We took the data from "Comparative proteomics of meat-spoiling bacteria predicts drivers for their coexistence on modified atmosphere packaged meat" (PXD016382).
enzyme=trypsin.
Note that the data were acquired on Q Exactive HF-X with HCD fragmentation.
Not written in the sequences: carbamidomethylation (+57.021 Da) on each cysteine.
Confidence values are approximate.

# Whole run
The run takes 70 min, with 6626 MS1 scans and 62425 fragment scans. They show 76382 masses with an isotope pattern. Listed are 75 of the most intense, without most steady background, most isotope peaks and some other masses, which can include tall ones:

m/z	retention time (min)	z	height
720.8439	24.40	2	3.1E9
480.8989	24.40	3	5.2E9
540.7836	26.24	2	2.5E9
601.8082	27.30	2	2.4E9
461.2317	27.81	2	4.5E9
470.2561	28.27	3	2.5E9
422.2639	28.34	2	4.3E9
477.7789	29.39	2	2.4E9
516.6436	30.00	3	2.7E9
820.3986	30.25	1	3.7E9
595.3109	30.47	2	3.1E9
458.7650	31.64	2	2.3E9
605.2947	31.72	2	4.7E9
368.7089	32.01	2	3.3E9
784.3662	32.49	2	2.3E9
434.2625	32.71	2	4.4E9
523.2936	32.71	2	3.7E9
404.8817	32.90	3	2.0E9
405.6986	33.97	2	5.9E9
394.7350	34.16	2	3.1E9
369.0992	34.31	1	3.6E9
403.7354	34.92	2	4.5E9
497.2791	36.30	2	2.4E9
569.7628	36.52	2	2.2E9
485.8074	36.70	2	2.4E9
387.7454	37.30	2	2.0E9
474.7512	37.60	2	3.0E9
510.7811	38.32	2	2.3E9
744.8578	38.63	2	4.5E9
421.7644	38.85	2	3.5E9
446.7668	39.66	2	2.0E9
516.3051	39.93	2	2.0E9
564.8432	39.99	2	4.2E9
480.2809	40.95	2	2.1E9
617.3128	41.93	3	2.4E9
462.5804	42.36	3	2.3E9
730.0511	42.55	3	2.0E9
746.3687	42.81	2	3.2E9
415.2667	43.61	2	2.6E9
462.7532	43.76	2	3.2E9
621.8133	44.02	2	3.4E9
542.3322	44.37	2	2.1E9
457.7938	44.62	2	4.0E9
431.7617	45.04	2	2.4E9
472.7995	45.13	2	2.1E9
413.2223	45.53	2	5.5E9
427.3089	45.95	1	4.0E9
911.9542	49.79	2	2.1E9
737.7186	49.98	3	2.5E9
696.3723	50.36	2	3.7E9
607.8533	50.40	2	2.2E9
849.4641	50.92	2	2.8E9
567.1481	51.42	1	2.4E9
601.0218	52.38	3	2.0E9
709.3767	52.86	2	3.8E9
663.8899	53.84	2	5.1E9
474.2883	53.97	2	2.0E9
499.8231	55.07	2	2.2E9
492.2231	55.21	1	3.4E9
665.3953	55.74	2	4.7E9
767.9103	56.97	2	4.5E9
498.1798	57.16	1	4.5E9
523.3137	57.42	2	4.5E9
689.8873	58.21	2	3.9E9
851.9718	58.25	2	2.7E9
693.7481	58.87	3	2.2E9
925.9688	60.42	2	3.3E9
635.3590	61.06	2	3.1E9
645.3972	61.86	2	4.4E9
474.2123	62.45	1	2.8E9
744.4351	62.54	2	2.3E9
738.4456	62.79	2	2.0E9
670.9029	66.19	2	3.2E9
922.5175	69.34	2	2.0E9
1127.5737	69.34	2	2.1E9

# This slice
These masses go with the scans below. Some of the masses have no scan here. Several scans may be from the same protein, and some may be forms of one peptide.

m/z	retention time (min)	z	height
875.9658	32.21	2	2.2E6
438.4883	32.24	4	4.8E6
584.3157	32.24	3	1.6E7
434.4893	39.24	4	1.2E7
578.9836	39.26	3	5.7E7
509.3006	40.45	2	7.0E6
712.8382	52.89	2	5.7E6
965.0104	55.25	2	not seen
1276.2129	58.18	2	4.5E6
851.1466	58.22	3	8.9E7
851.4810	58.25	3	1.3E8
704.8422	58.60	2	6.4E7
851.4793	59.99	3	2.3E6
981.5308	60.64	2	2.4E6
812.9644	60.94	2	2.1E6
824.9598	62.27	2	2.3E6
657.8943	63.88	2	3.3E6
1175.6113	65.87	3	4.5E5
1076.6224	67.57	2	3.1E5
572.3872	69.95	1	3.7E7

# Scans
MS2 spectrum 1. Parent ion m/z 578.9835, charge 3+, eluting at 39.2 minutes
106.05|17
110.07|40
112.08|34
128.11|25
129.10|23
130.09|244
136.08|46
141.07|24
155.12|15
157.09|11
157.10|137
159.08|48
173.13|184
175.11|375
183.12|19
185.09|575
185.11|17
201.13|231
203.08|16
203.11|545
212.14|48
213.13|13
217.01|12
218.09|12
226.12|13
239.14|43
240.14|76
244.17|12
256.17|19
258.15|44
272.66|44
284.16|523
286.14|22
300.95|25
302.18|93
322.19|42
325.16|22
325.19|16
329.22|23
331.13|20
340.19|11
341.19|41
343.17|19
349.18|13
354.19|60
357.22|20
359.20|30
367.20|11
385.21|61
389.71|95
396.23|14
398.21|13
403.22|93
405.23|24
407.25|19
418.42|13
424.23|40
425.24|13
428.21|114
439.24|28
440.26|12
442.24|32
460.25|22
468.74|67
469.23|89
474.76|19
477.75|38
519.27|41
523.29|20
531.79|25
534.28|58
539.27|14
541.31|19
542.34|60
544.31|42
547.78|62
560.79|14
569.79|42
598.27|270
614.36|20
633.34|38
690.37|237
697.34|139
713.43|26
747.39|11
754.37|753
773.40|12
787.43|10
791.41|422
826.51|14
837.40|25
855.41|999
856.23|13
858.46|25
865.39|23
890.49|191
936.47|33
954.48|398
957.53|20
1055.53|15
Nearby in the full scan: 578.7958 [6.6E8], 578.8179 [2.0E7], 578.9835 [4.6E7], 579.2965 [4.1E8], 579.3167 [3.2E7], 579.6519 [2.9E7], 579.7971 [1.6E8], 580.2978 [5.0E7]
Marked peaks: 542.34 [y6] | 787.43 [y8] | 858.46 [y9] | 957.53 [y10] | 407.25 [b4] | 544.31 [b5] | 272.66 [b5++] | 354.19 [b6++] | 389.71 [b7++] | 439.24 [b8++] | 474.76 [b9++] | 531.79 [b10++] | 129.10 [y1-H2O] | 130.09 [y1-NH3] | 201.13 [y2-NH3] | 110.07 [H immonium] | 136.08 [Y immonium]
Call: HGVIHYAVANMPGAVAK
Match probability: 90%
Source protein: Alanine dehydrogenase (ald, A0AAW9JKQ8)
Likely also present: SDQIVLQEPK (2+, m/z 578.82): 244.17 [y2] | 331.13 [b3] | 614.36 [y5] | 713.43 [y6] | 826.51 [y7]

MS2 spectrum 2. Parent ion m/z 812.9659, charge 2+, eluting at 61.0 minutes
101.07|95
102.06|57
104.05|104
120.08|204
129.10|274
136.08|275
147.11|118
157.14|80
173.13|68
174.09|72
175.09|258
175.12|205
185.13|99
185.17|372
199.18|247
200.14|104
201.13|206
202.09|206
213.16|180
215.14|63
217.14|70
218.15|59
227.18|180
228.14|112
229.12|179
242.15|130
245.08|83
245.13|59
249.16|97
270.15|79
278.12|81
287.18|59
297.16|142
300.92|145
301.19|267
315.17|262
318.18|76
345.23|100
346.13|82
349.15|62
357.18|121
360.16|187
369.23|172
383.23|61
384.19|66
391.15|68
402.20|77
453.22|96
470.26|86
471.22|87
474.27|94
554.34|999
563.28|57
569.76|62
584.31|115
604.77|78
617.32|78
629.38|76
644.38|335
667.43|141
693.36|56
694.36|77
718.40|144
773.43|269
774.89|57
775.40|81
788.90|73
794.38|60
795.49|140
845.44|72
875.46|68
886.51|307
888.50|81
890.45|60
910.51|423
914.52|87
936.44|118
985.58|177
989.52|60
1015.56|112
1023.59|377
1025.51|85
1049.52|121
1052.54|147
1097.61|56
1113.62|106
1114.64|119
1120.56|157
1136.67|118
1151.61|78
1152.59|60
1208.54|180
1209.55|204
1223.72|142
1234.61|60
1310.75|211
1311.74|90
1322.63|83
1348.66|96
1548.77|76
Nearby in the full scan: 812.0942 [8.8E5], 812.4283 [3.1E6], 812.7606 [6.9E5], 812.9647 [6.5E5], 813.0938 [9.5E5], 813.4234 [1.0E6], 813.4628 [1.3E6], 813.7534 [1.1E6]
Marked peaks: 147.11 [y1] | 301.19 [y3] | 554.34 [y6] | 667.43 [y7] | 795.49 [y8] | 910.51 [y9] | 1023.59 [y10] | 1136.67 [y11] | 1223.72 [y12] | 1310.75 [y13] | 202.09 [b2] | 315.17 [b3] | 402.20 [b4] | 129.10 [y1-H2O] | 383.23 [y4-NH3] | 297.16 [b3-H2O] | 384.19 [b4-H2O] | 471.22 [b5-H2O] | 584.31 [b6-H2O] | 1151.61 [b11-NH3] | 174.09 [a2] | 287.18 [a3] | 357.18 [LDQ internal] | 101.07 [Q immonium]
Call: NSLSSLLDQIPGVGPK
Match probability: 90%
Source protein: UvrABC system protein C (uvrC, A0AAW9JQI7)
Likely also present: KINMEYNDEAIQVLEGLEAVR (3+, m/z 812.10): 175.12 [y1] | 345.23 [y3] | 644.38 [y6] | 773.43 [y7] | 886.51 [y8] | 985.58 [y9] | 1208.54 [b10]

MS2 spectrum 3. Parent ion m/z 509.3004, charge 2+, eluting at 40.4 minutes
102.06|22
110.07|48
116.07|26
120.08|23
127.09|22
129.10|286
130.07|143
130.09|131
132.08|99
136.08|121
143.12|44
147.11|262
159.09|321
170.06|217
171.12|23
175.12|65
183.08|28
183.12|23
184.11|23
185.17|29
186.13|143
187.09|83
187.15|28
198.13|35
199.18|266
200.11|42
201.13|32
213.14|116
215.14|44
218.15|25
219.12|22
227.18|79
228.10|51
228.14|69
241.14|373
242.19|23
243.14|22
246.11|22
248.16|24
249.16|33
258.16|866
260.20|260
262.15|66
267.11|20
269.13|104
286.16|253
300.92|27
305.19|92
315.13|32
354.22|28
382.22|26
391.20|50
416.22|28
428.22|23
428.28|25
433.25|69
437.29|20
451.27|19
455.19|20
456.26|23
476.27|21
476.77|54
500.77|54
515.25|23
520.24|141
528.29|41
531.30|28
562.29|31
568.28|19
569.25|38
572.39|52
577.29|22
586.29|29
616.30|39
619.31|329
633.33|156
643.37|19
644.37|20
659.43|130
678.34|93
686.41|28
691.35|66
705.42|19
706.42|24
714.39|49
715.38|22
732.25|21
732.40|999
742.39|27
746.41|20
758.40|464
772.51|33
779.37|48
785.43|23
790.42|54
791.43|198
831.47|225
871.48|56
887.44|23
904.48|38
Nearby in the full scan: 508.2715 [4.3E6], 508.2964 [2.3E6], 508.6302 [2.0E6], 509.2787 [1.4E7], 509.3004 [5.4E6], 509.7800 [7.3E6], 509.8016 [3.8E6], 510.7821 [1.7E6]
Marked peaks: 147.11 [y1] | 577.29 [y5] | 678.34 [y6] | 791.43 [y7] | 227.18 [b2] | 643.37 [b6] | 871.48 [b8] | 129.10 [y1-H2O] | 130.09 [y1-NH3] | 199.18 [a2] | 102.06 [E immonium]
Call: LIITSDVEK
Match probability: 90%
Source protein: UvrABC system protein C (uvrC, A0AAW9JQI7)
Likely also present: AKDTAEYIIEESR (3+, m/z 508.93): 175.12 [y1] | 262.15 [y2] | 391.20 [y3] | 416.22 [b4] | 520.24 [y4] | 616.30 [b6] | 633.33 [y5] | 746.41 [y6] | 779.37 [b7]

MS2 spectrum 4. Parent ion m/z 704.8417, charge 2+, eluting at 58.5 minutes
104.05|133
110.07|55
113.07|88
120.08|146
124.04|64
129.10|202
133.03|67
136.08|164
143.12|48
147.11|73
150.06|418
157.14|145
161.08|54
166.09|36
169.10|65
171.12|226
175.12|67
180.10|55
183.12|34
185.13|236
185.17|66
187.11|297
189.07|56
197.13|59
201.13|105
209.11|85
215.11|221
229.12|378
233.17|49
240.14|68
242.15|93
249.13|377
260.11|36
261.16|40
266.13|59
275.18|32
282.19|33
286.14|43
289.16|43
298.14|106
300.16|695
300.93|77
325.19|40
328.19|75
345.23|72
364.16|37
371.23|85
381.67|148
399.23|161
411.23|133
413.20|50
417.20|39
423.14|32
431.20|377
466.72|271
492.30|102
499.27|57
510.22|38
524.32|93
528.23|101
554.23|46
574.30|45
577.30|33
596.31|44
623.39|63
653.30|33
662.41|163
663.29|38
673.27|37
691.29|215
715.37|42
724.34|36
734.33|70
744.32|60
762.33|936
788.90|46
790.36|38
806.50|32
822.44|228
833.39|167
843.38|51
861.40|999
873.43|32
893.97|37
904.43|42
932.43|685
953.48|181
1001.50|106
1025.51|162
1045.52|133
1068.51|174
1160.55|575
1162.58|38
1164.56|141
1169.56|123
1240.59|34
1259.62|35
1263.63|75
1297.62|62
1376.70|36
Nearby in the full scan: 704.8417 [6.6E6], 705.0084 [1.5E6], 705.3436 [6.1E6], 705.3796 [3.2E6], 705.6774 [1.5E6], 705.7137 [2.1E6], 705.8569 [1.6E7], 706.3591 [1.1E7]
Marked peaks: 150.06 [y1] | 249.13 [y2] | 364.16 [y3] | 209.11 [b2] | 266.13 [b3] | 413.20 [b4] | 528.23 [b5] | 691.29 [b6] | 762.33 [b7] | 381.67 [b7++] | 861.40 [b8] | 431.20 [b8++] | 932.43 [b9] | 466.72 [b9++] | 1045.52 [b10] | 1160.55 [b11] | 1259.62 [b12] | 510.22 [b5-H2O] | 744.32 [b7-H2O] | 734.33 [a7] | 143.12 [AV-CO internal] | 157.14 [AL-CO internal] | 171.12 [AV internal] | 185.13 [AL internal] | 187.11 [DV-CO internal] | 215.11 [DV internal] | 242.15 [AVA internal] | 300.16 [ALD internal] | 399.23 [VALD internal] | 104.05 [M immonium] | 110.07 [H immonium] | 120.08 [F immonium] | 136.08 [Y immonium]
Call: AHGFDYAVALDVM
Match probability: 99%
Source protein: Alanine dehydrogenase (ald, A0AAW9JKQ8)
Likely also present: IDVPAELLVYGATCIHQSK (3+, m/z 705.38): 147.11 [y1] | 229.12 [b2] | 328.19 [b3] | 499.27 [y4] | 873.43 [y7] | 1001.50 [y9] | 1164.56 [y10] | 1263.63 [y11]

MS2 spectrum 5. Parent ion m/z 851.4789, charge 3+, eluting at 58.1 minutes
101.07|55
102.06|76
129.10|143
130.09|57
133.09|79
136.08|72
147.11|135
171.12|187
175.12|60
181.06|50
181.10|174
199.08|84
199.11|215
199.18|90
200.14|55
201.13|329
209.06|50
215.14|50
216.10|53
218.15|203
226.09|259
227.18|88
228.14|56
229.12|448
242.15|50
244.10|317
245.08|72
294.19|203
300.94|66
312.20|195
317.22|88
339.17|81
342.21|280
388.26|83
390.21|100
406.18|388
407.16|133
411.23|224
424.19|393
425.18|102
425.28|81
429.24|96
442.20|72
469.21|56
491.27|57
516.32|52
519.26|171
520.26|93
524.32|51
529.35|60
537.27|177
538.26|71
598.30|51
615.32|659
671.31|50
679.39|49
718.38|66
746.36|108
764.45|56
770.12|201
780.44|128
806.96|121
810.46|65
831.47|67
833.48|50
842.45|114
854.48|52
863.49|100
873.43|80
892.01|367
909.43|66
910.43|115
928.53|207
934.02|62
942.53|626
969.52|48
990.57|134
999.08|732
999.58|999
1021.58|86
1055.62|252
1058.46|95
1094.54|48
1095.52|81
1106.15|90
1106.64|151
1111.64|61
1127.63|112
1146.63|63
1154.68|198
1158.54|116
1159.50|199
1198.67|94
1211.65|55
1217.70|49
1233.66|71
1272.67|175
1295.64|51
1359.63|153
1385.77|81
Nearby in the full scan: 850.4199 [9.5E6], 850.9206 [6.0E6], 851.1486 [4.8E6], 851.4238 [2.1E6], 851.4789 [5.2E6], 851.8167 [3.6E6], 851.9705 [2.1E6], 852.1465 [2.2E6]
Marked peaks: 147.11 [y1] | 218.15 [y2] | 317.22 [y3] | 388.26 [y4] | 516.32 [y5] | 679.39 [y6] | 780.44 [y7] | 1021.58 [y9] | 1385.77 [y12] | 806.96 [y14++] | 863.49 [y15++] | 892.01 [y16++] | 942.53 [y17++] | 999.08 [y18++] | 1055.62 [y19++] | 1106.15 [y20++] | 1154.68 [y21++] | 770.12 [y21+++] | 244.10 [b2] | 442.20 [b4] | 129.10 [y1-H2O] | 130.09 [y1-NH3] | 200.14 [y2-H2O] | 201.13 [y2-NH3] | 934.02 [y17-NH3++] | 990.57 [y18-NH3++] | 226.09 [b2-H2O] | 424.19 [b4-H2O] | 537.27 [b5-H2O] | 538.26 [b5-NH3] | 102.06 [a1] | 216.10 [a2] | 242.15 [AVA internal] | 294.19 [PTI-H2O internal] | 312.20 [PTI internal] | 425.28 [PTIL internal] | 101.07 [Q immonium] | 136.08 [Y immonium] | 999.58 [y18++ isotope] | 1106.64 [y20++ isotope]
Call: ENPTILTGINLINHQITYQAVAK picked at isotope +1
Match probability: 99%
Source protein: Alanine dehydrogenase (ald, A0AAW9JKQ8)

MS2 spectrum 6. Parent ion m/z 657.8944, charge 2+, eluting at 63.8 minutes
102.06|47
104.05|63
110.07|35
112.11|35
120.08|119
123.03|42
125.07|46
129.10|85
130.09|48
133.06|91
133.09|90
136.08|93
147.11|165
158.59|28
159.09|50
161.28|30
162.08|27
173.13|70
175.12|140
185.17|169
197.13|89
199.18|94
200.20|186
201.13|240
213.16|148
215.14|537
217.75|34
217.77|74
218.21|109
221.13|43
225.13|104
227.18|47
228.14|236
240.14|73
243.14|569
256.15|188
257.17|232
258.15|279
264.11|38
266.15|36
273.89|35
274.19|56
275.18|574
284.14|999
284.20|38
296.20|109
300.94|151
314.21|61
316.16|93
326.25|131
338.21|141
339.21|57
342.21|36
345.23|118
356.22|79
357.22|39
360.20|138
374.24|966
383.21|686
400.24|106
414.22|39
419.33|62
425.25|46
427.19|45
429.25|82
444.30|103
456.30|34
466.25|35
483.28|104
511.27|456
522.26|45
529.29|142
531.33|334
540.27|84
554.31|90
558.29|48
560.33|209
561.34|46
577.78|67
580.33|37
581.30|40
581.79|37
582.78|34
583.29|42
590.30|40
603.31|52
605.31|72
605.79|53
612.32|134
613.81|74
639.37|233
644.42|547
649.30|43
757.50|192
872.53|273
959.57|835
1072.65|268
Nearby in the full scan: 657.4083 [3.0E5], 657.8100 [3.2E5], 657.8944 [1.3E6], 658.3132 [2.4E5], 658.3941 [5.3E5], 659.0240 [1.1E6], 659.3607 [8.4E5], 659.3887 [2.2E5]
Marked peaks: 175.12 [y1] | 274.19 [y2] | 345.23 [y3] | 444.30 [y4] | 531.33 [y5] | 644.42 [y6] | 757.50 [y7] | 872.53 [y8] | 959.57 [y9] | 1072.65 [y10] | 243.14 [b2] | 356.22 [b3] | 558.29 [b5] | 257.17 [y2-NH3] | 225.13 [b2-H2O] | 338.21 [b3-H2O] | 425.25 [b4-H2O] | 540.27 [b5-H2O] | 102.06 [a1] | 215.14 [a2] | 240.14 [SVA-H2O internal] | 258.15 [SVA internal] | 296.20 [LIS-H2O internal] | 314.21 [LIS internal] | 316.16 [ISD internal] | 342.21 [DIL internal] | 357.22 [SVAV internal]
Call: ELISDILSVAVR
Match probability: 99%
Source protein: UvrABC system protein C (uvrC, A0AAW9JQI7)

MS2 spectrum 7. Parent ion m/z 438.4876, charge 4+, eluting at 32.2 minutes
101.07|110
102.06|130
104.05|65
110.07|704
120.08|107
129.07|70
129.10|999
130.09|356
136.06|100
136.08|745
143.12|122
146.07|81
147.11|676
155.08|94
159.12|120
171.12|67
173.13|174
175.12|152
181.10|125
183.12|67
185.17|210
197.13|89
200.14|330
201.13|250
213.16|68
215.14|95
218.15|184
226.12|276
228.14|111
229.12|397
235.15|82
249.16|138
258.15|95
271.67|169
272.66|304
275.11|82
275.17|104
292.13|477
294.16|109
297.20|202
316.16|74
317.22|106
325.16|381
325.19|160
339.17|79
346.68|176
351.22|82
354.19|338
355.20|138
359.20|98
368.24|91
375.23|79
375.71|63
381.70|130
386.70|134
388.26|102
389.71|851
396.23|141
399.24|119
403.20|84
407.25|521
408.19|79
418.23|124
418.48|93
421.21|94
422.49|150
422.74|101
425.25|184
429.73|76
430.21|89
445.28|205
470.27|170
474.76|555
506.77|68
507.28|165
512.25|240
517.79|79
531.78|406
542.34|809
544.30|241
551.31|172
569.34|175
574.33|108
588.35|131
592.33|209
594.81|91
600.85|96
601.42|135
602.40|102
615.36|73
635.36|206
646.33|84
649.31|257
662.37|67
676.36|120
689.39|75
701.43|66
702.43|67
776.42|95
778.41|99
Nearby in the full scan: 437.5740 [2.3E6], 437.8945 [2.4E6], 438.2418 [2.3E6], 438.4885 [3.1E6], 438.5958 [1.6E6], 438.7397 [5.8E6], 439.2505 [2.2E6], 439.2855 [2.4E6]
Compared with scan 1, the neutral mass is about 15.99 Da heavier. Shared peaks include that scan's b4, b5, b5++, b6++, b7++, b9++, b10++ and y6.
Marked peaks: 147.11 [y1] | 218.15 [y2] | 317.22 [y3] | 159.12 [y3++] | 388.26 [y4] | 445.28 [y5] | 542.34 [y6] | 271.67 [y6++] | 294.16 [b3] | 407.25 [b4] | 544.30 [b5] | 272.66 [b5++] | 354.19 [b6++] | 778.41 [b7] | 389.71 [b7++] | 474.76 [b9++] | 531.78 [b10++] | 129.10 [y1-H2O] | 130.09 [y1-NH3] | 200.14 [y2-H2O] | 201.13 [y2-NH3] | 422.49 [precursor-CH4SO++++] | 101.07 [GA-CO internal] | 129.07 [GA internal] | 143.12 [AV-CO internal] | 155.08 [PG internal] | 171.12 [AV internal] | 185.17 [VI-CO internal] | 213.16 [VI internal] | 226.12 [PGA internal] | 228.14 [GAV internal] | 325.19 [PGAV internal] | 396.23 [PGAVA internal] | 104.05 [M immonium] | 110.07 [H immonium] | 136.08 [Y immonium] | 422.74 [precursor-CH4SO++++ isotope]
Call: HGVIHYAVANM(ox)PGAVAK
Match probability: 99%
Source protein: Alanine dehydrogenase (ald, A0AAW9JKQ8)

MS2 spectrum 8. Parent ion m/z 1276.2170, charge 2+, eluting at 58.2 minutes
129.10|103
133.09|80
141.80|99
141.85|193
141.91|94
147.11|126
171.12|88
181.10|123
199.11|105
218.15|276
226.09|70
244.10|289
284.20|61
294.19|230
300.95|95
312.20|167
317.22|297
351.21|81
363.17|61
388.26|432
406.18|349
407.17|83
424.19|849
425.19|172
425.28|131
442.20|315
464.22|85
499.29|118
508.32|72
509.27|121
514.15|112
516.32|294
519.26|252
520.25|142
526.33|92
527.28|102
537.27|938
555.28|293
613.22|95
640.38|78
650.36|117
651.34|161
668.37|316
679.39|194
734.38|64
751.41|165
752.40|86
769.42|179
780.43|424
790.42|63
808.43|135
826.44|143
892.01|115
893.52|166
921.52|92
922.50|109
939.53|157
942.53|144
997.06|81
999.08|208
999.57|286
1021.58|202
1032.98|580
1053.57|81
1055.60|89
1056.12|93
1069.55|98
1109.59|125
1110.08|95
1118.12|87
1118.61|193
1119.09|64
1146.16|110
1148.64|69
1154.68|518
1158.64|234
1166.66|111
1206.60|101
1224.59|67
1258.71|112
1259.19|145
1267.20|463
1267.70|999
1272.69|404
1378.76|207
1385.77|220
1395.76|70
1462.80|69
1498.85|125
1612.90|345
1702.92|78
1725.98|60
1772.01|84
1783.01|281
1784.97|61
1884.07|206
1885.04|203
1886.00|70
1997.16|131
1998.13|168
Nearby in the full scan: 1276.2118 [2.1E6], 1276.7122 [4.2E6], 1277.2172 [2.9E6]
Marked peaks: 147.11 [y1] | 218.15 [y2] | 317.22 [y3] | 388.26 [y4] | 516.32 [y5] | 679.39 [y6] | 780.43 [y7] | 893.52 [y8] | 1021.58 [y9] | 1158.64 [y10] | 1272.69 [y11] | 1385.77 [y12] | 1498.85 [y13] | 1612.90 [y14] | 1725.98 [y15] | 1783.01 [y16] | 892.01 [y16++] | 1884.07 [y17] | 942.53 [y17++] | 1997.16 [y18] | 999.08 [y18++] | 1154.68 [y21++] | 244.10 [b2] | 442.20 [b4] | 555.28 [b5] | 668.37 [b6] | 769.42 [b7] | 826.44 [b8] | 939.53 [b9] | 1053.57 [b10] | 1166.66 [b11] | 1772.01 [b16] | 129.10 [y1-H2O] | 499.29 [y5-NH3] | 1146.16 [y21-NH3++] | 226.09 [b2-H2O] | 424.19 [b4-H2O] | 537.27 [b5-H2O] | 650.36 [b6-H2O] | 651.34 [b6-NH3] | 751.41 [b7-H2O] | 752.40 [b7-NH3] | 808.43 [b8-H2O] | 921.52 [b9-H2O] | 922.50 [b9-NH3] | 1148.64 [b11-H2O] | 1109.59 [b20-NH3++] | 640.38 [a6] | 1267.20 [precursor-H2O++] | 1267.70 [precursor-NH3++] | 171.12 [GI internal] | 181.10 [PT-H2O internal] | 199.11 [PT internal] | 294.19 [PTI-H2O internal] | 312.20 [PTI internal] | 363.17 [YQA internal] | 425.28 [PTIL internal] | 464.22 [TYQA internal] | 526.33 [PTILT internal] | 999.57 [y18++ isotope]
Call: ENPTILTGINLINHQITYQAVAK
Match probability: 99%
Source protein: Alanine dehydrogenase (ald, A0AAW9JKQ8)

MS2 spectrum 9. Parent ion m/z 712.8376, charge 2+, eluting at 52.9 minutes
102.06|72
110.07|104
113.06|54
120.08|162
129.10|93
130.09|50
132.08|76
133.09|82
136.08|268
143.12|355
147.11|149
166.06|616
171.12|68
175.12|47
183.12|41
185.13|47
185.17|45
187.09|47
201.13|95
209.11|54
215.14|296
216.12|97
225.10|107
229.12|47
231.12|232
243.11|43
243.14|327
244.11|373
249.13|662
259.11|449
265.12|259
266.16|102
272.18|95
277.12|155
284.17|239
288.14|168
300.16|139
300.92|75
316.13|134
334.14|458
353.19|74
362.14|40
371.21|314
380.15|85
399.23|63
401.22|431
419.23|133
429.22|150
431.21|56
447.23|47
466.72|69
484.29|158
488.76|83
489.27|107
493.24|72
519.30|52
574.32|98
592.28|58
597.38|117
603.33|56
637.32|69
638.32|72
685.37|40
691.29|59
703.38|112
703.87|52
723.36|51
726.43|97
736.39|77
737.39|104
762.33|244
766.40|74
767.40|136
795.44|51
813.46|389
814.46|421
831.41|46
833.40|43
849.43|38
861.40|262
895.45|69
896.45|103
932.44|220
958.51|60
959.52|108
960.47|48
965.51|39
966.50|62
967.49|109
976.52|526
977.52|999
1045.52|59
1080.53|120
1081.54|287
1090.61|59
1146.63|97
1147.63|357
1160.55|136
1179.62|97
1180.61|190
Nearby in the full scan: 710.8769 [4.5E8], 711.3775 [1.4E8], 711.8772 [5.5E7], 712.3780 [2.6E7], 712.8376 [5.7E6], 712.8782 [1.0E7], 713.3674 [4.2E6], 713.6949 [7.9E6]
Compared with scan 4, the neutral mass is about 15.99 Da heavier. Recurring here: that scan's b6, b7, b8, b8++, b9, b9++, b10 and b11. Shifted by that mass: scan 4's y1 to 166.06, y2 to 265.12, y3 to 380.15.
Marked peaks: 166.06 [y1] | 265.12 [y2] | 380.15 [y3] | 493.24 [y4] | 209.11 [b2] | 691.29 [b6] | 762.33 [b7] | 861.40 [b8] | 431.21 [b8++] | 932.44 [b9] | 466.72 [b9++] | 1045.52 [b10] | 1160.55 [b11] | 102.06 [y1-CH4SO] | 201.13 [y2-CH4SO] | 362.14 [y3-H2O] | 110.07 [H immonium] | 120.08 [F immonium] | 136.08 [Y immonium]
Call: AHGFDYAVALDVM(ox)
Match probability: 99%
Source protein: Alanine dehydrogenase (ald, A0AAW9JKQ8)
Likely also present: GWVNAEYSMLPR (2+, m/z 711.86): 175.12 [y1] | 244.11 [b2] | 272.18 [y2] | 603.33 [y5] | 766.40 [y6] | 895.45 [y7] | 1080.53 [y9]

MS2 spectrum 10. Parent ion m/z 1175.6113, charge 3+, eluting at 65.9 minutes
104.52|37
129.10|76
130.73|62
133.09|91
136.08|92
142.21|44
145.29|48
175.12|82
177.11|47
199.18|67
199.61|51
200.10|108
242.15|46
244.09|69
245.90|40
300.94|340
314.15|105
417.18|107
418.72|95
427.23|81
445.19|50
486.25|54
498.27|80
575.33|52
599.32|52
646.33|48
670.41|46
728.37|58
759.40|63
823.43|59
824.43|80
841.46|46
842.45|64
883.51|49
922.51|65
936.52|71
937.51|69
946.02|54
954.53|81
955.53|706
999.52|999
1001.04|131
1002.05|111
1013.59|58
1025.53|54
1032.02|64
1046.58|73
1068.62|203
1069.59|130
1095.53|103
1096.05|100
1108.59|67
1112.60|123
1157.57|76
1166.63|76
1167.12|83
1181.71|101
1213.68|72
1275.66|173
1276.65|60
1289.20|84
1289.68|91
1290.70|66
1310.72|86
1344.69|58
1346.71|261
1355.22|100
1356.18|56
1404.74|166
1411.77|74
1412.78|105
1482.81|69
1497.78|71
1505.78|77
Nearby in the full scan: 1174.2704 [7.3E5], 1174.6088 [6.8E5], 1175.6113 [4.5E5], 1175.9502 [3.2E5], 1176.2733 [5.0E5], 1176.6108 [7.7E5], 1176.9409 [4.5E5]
Marked peaks: none made
Call: none found

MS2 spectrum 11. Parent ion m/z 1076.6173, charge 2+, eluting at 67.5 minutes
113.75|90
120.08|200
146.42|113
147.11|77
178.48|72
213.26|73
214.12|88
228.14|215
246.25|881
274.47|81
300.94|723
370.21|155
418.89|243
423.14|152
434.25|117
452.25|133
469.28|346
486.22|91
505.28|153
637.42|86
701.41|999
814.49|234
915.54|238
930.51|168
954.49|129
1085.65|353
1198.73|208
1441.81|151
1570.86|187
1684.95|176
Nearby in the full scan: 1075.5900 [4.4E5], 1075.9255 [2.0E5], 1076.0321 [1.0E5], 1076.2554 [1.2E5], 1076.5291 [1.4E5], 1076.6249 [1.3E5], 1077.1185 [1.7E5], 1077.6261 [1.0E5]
Marked peaks: 147.11 [y1] | 434.25 [y4] | 505.28 [y5] | 701.41 [y7] | 814.49 [y8] | 915.54 [y9] | 1085.65 [y11] | 1198.73 [y12] | 1441.81 [y14] | 1570.86 [y15] | 370.21 [b4] | 469.28 [b5] | 954.49 [b9] | 452.25 [b5-NH3] | 214.12 [NV internal] | 228.14 [LN internal] | 486.22 [LENE internal]
Call: AALNVLENELGLTIPVAGMVK
Match probability: 99%
Source protein: UvrABC system protein C (uvrC, A0AAW9JQI7)

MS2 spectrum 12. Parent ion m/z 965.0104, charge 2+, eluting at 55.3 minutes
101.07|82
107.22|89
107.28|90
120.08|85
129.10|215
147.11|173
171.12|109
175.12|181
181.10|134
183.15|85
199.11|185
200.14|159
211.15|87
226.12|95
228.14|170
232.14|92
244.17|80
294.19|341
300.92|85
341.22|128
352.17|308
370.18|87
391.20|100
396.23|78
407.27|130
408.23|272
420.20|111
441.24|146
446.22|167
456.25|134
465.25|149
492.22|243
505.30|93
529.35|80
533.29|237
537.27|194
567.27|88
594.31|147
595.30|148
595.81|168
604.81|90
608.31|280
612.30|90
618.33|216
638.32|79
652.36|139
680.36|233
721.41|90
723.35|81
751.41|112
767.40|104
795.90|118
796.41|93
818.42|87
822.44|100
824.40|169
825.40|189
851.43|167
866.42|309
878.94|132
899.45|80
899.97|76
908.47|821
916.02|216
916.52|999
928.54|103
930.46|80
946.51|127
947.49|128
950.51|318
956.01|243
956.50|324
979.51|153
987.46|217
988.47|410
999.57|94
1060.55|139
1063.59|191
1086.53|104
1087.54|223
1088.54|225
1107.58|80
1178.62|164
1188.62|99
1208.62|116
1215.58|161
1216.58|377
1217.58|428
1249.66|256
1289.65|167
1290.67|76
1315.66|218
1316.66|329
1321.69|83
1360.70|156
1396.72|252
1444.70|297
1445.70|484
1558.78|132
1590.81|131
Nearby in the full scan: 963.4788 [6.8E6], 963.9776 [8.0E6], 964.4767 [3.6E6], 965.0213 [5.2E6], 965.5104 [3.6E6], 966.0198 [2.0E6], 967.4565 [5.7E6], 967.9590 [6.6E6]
Marked peaks: 175.12 [y1] | 618.33 [y5] | 946.51 [y8] | 1060.55 [y9] | 1188.62 [y10] | 1289.65 [y11] | 1360.70 [y12] | 228.14 [b2] | 341.22 [b3] | 456.25 [b4] | 200.14 [a2] | 956.01 [precursor-H2O++] | 956.50 [precursor-NH3++] | 101.07 [Q immonium]
Call: NLLDLATQNSQISLNER
Match probability: 90%
Source protein: UvrABC system protein C (uvrC, A0AAW9JQI7)
Likely also present: GNPTIEVEVYTESGAFGR (2+, m/z 963.48): 232.14 [y2] | 370.18 [b4] | 594.31 [y6] | 723.35 [y7] | 824.40 [y8] | 987.46 [y9] | 1086.53 [y10] | 1215.58 [y11]

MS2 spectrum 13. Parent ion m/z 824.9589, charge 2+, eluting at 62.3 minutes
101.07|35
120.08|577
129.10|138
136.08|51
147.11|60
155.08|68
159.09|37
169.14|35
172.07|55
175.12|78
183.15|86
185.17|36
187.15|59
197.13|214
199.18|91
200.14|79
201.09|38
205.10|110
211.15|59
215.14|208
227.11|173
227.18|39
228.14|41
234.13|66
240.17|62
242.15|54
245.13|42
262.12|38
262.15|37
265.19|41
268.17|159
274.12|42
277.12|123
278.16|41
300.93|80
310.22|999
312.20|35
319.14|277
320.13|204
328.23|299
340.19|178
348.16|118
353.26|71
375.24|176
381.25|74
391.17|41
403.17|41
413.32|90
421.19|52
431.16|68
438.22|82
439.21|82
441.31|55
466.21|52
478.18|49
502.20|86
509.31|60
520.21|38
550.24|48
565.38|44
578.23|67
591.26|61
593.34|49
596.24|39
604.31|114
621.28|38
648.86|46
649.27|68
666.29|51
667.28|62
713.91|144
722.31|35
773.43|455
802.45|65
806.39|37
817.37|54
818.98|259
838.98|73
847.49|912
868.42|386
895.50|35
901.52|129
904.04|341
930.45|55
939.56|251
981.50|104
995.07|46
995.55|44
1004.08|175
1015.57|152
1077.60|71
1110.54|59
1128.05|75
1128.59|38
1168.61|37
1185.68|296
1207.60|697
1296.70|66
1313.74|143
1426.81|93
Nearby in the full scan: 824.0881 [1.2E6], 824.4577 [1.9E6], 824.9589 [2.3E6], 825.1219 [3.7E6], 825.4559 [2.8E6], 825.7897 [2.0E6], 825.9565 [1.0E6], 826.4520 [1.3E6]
Marked peaks: 147.11 [y1] | 278.16 [y2] | 868.42 [y7] | 981.50 [y8] | 1110.54 [y9] | 1207.60 [y10] | 604.31 [y10++] | 215.14 [b2] | 328.23 [b3] | 441.31 [b4] | 129.10 [y1-H2O] | 197.13 [b2-H2O] | 310.22 [b3-H2O] | 187.15 [a2] | 413.32 [a4] | 268.17 [LPG internal] | 340.19 [LPE internal] | 478.18 [PGCY internal] | 591.26 [PGCYI internal] | 722.31 [PGCYIM internal] | 136.08 [Y immonium]
Call: LTLLPELPGCYIMK picked at isotope +1
Match probability: 99%
Source protein: UvrABC system protein C (uvrC, A0AAW9JQI7)

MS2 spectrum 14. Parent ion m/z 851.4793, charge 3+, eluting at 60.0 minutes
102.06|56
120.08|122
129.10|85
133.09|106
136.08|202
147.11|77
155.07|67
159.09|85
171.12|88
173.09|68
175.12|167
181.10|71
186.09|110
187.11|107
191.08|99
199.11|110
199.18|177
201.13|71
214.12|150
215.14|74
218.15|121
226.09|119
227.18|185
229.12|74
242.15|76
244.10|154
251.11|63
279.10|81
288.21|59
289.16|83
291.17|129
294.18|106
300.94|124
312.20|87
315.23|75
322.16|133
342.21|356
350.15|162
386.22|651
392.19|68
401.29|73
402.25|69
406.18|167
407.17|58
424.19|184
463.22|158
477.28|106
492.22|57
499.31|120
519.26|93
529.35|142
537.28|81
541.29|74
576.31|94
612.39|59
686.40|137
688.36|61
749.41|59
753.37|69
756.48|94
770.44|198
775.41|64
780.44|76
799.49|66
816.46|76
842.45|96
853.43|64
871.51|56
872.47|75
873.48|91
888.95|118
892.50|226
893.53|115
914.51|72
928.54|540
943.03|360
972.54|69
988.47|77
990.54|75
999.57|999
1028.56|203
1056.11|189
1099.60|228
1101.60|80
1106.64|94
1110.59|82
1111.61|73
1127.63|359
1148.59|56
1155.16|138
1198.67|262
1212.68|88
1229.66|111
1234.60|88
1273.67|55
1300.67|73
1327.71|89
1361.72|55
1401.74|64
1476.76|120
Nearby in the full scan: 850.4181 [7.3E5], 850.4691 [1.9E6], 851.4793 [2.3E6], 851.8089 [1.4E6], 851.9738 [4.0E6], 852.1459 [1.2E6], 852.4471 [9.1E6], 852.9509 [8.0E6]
Compared with scan 8, the neutral mass is about 1.00 Da heavier. Shared peaks include scan 8's b2, y1, y2, y7 and y8. Moved by the same mass, divided by the ion's charge: scan 8's y11 to 1273.67, y16++ to 892.50, y17++ to 943.03, y18++ to 999.57, y21++ to 1155.16.
Marked peaks: 147.11 [y1] | 218.15 [y2] | 780.44 [y7] | 893.53 [y8] | 1273.67 [y11] | 892.50 [y16++] | 943.03 [y17++] | 999.57 [y18++] | 1056.11 [y19++] | 1106.64 [y20++] | 1155.16 [y21++] | 770.44 [y21+++] | 244.10 [b2] | 129.10 [y1-H2O] | 201.13 [y2-NH3] | 226.09 [b2-H2O] | 424.19 [b4-H2O] | 102.06 [a1] | 242.15 [AVA internal] | 294.18 [PTI-H2O internal] | 312.20 [PTI internal] | 342.21 [LIN(deam) internal] | 136.08 [Y immonium]
Call: ENPTILTGINLIN(deam)HQITYQAVAK
Match probability: 70%
Next best: ENPTILTGINLINHQ(deam)ITYQAVAK [10%]; ENPTILTGIN(deam)LINHQITYQAVAK [5%]
Localization is not certain.
Source protein: Alanine dehydrogenase (ald, A0AAW9JKQ8)

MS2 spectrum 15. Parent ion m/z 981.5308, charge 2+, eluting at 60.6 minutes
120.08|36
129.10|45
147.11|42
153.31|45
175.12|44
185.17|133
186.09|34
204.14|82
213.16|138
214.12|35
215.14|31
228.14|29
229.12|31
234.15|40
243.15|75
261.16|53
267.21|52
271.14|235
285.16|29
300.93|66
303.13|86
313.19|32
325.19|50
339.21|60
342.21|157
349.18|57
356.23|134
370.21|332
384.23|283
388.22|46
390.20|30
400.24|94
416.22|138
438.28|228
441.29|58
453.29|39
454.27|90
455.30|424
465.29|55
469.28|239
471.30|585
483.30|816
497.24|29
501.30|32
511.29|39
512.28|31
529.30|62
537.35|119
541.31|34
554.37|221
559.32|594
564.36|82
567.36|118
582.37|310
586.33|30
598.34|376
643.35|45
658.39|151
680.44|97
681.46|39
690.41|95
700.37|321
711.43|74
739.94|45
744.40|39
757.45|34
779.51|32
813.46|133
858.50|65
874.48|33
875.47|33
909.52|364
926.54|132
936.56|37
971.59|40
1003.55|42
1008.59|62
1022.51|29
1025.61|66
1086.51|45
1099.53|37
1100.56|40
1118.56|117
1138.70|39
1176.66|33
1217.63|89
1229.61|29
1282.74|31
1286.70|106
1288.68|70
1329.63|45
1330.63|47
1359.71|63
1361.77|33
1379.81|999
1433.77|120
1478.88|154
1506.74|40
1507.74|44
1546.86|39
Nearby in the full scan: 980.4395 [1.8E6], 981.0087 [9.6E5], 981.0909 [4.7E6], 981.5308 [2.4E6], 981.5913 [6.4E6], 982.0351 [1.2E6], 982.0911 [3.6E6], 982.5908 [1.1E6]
Marked peaks: 147.11 [y1] | 234.15 [y2] | 349.18 [y3] | 559.32 [y5] | 658.39 [y6] | 757.45 [y7] | 858.50 [y8] | 971.59 [y9] | 1286.70 [y12] | 1433.77 [y13] | 1546.86 [y14] | 303.13 [b3] | 416.22 [b4] | 529.30 [b5] | 129.10 [y1-H2O] | 541.31 [y5-H2O] | 511.29 [b5-H2O] | 512.28 [b5-NH3] | 388.22 [a4] | 120.08 [F immonium]
Call: TSNLLFGEELTVVPIDSK
Match probability: 90%
Source protein: UvrABC system protein C (uvrC, A0AAW9JQI7)
Likely also present: VLGGGVVPGSLVLIGGDPGIGK (2+, m/z 981.09): 204.14 [y2] | 213.16 [b2] | 384.23 [b5] | 471.30 [y5] | 483.30 [b6] | 582.37 [b7] | 586.33 [y6] | 643.35 [y7] | 700.37 [y8] | 813.46 [y9] | 926.54 [y10] | 936.56 [b11] | 1025.61 [y11] | 1138.70 [y12] | 1379.81 [y15] | 1478.88 [y16]

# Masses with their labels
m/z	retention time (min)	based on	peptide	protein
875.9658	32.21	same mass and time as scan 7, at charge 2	HGVIHYAVANM(ox)PGAVAK	ald
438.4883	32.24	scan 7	HGVIHYAVANM(ox)PGAVAK	ald
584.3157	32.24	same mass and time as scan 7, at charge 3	HGVIHYAVANM(ox)PGAVAK	ald
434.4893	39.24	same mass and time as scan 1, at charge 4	HGVIHYAVANMPGAVAK	ald
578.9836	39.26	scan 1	HGVIHYAVANMPGAVAK	ald
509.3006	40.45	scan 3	LIITSDVEK	uvrC
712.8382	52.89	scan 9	AHGFDYAVALDVM(ox)	ald
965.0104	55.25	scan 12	NLLDLATQNSQISLNER	uvrC
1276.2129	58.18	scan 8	ENPTILTGINLINHQITYQAVAK	ald
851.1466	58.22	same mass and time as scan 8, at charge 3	ENPTILTGINLINHQITYQAVAK	ald
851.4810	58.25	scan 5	ENPTILTGINLINHQITYQAVAK picked at isotope +1	ald
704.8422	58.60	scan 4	AHGFDYAVALDVM	ald
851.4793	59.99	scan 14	ENPTILTGINLIN(deam)HQITYQAVAK (site uncertain)	ald
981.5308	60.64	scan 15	TSNLLFGEELTVVPIDSK	uvrC
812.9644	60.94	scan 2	NSLSSLLDQIPGVGPK	uvrC
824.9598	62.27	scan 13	LTLLPELPGCYIMK picked at isotope +1	uvrC
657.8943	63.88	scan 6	ELISDILSVAVR	uvrC
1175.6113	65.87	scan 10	unlabelled	-
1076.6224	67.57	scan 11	AALNVLENELGLTIPVAGMVK	uvrC
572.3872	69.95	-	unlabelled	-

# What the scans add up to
- Scans 1, 4, 5, 7, 8, 9 and 14: 3 peptides of Alanine dehydrogenase (ald, A0AAW9JKQ8). These scans cover residues 291-307 and 335-370 of its 370 residues.
- Scans 2, 3, 6, 11, 12, 13 and 15: 7 peptides of UvrABC system protein C (uvrC, A0AAW9JQI7). These scans cover residues 10-23, 113-121, 317-328, 337-353, 463-483, 489-506 and 535-550 of its 590 residues.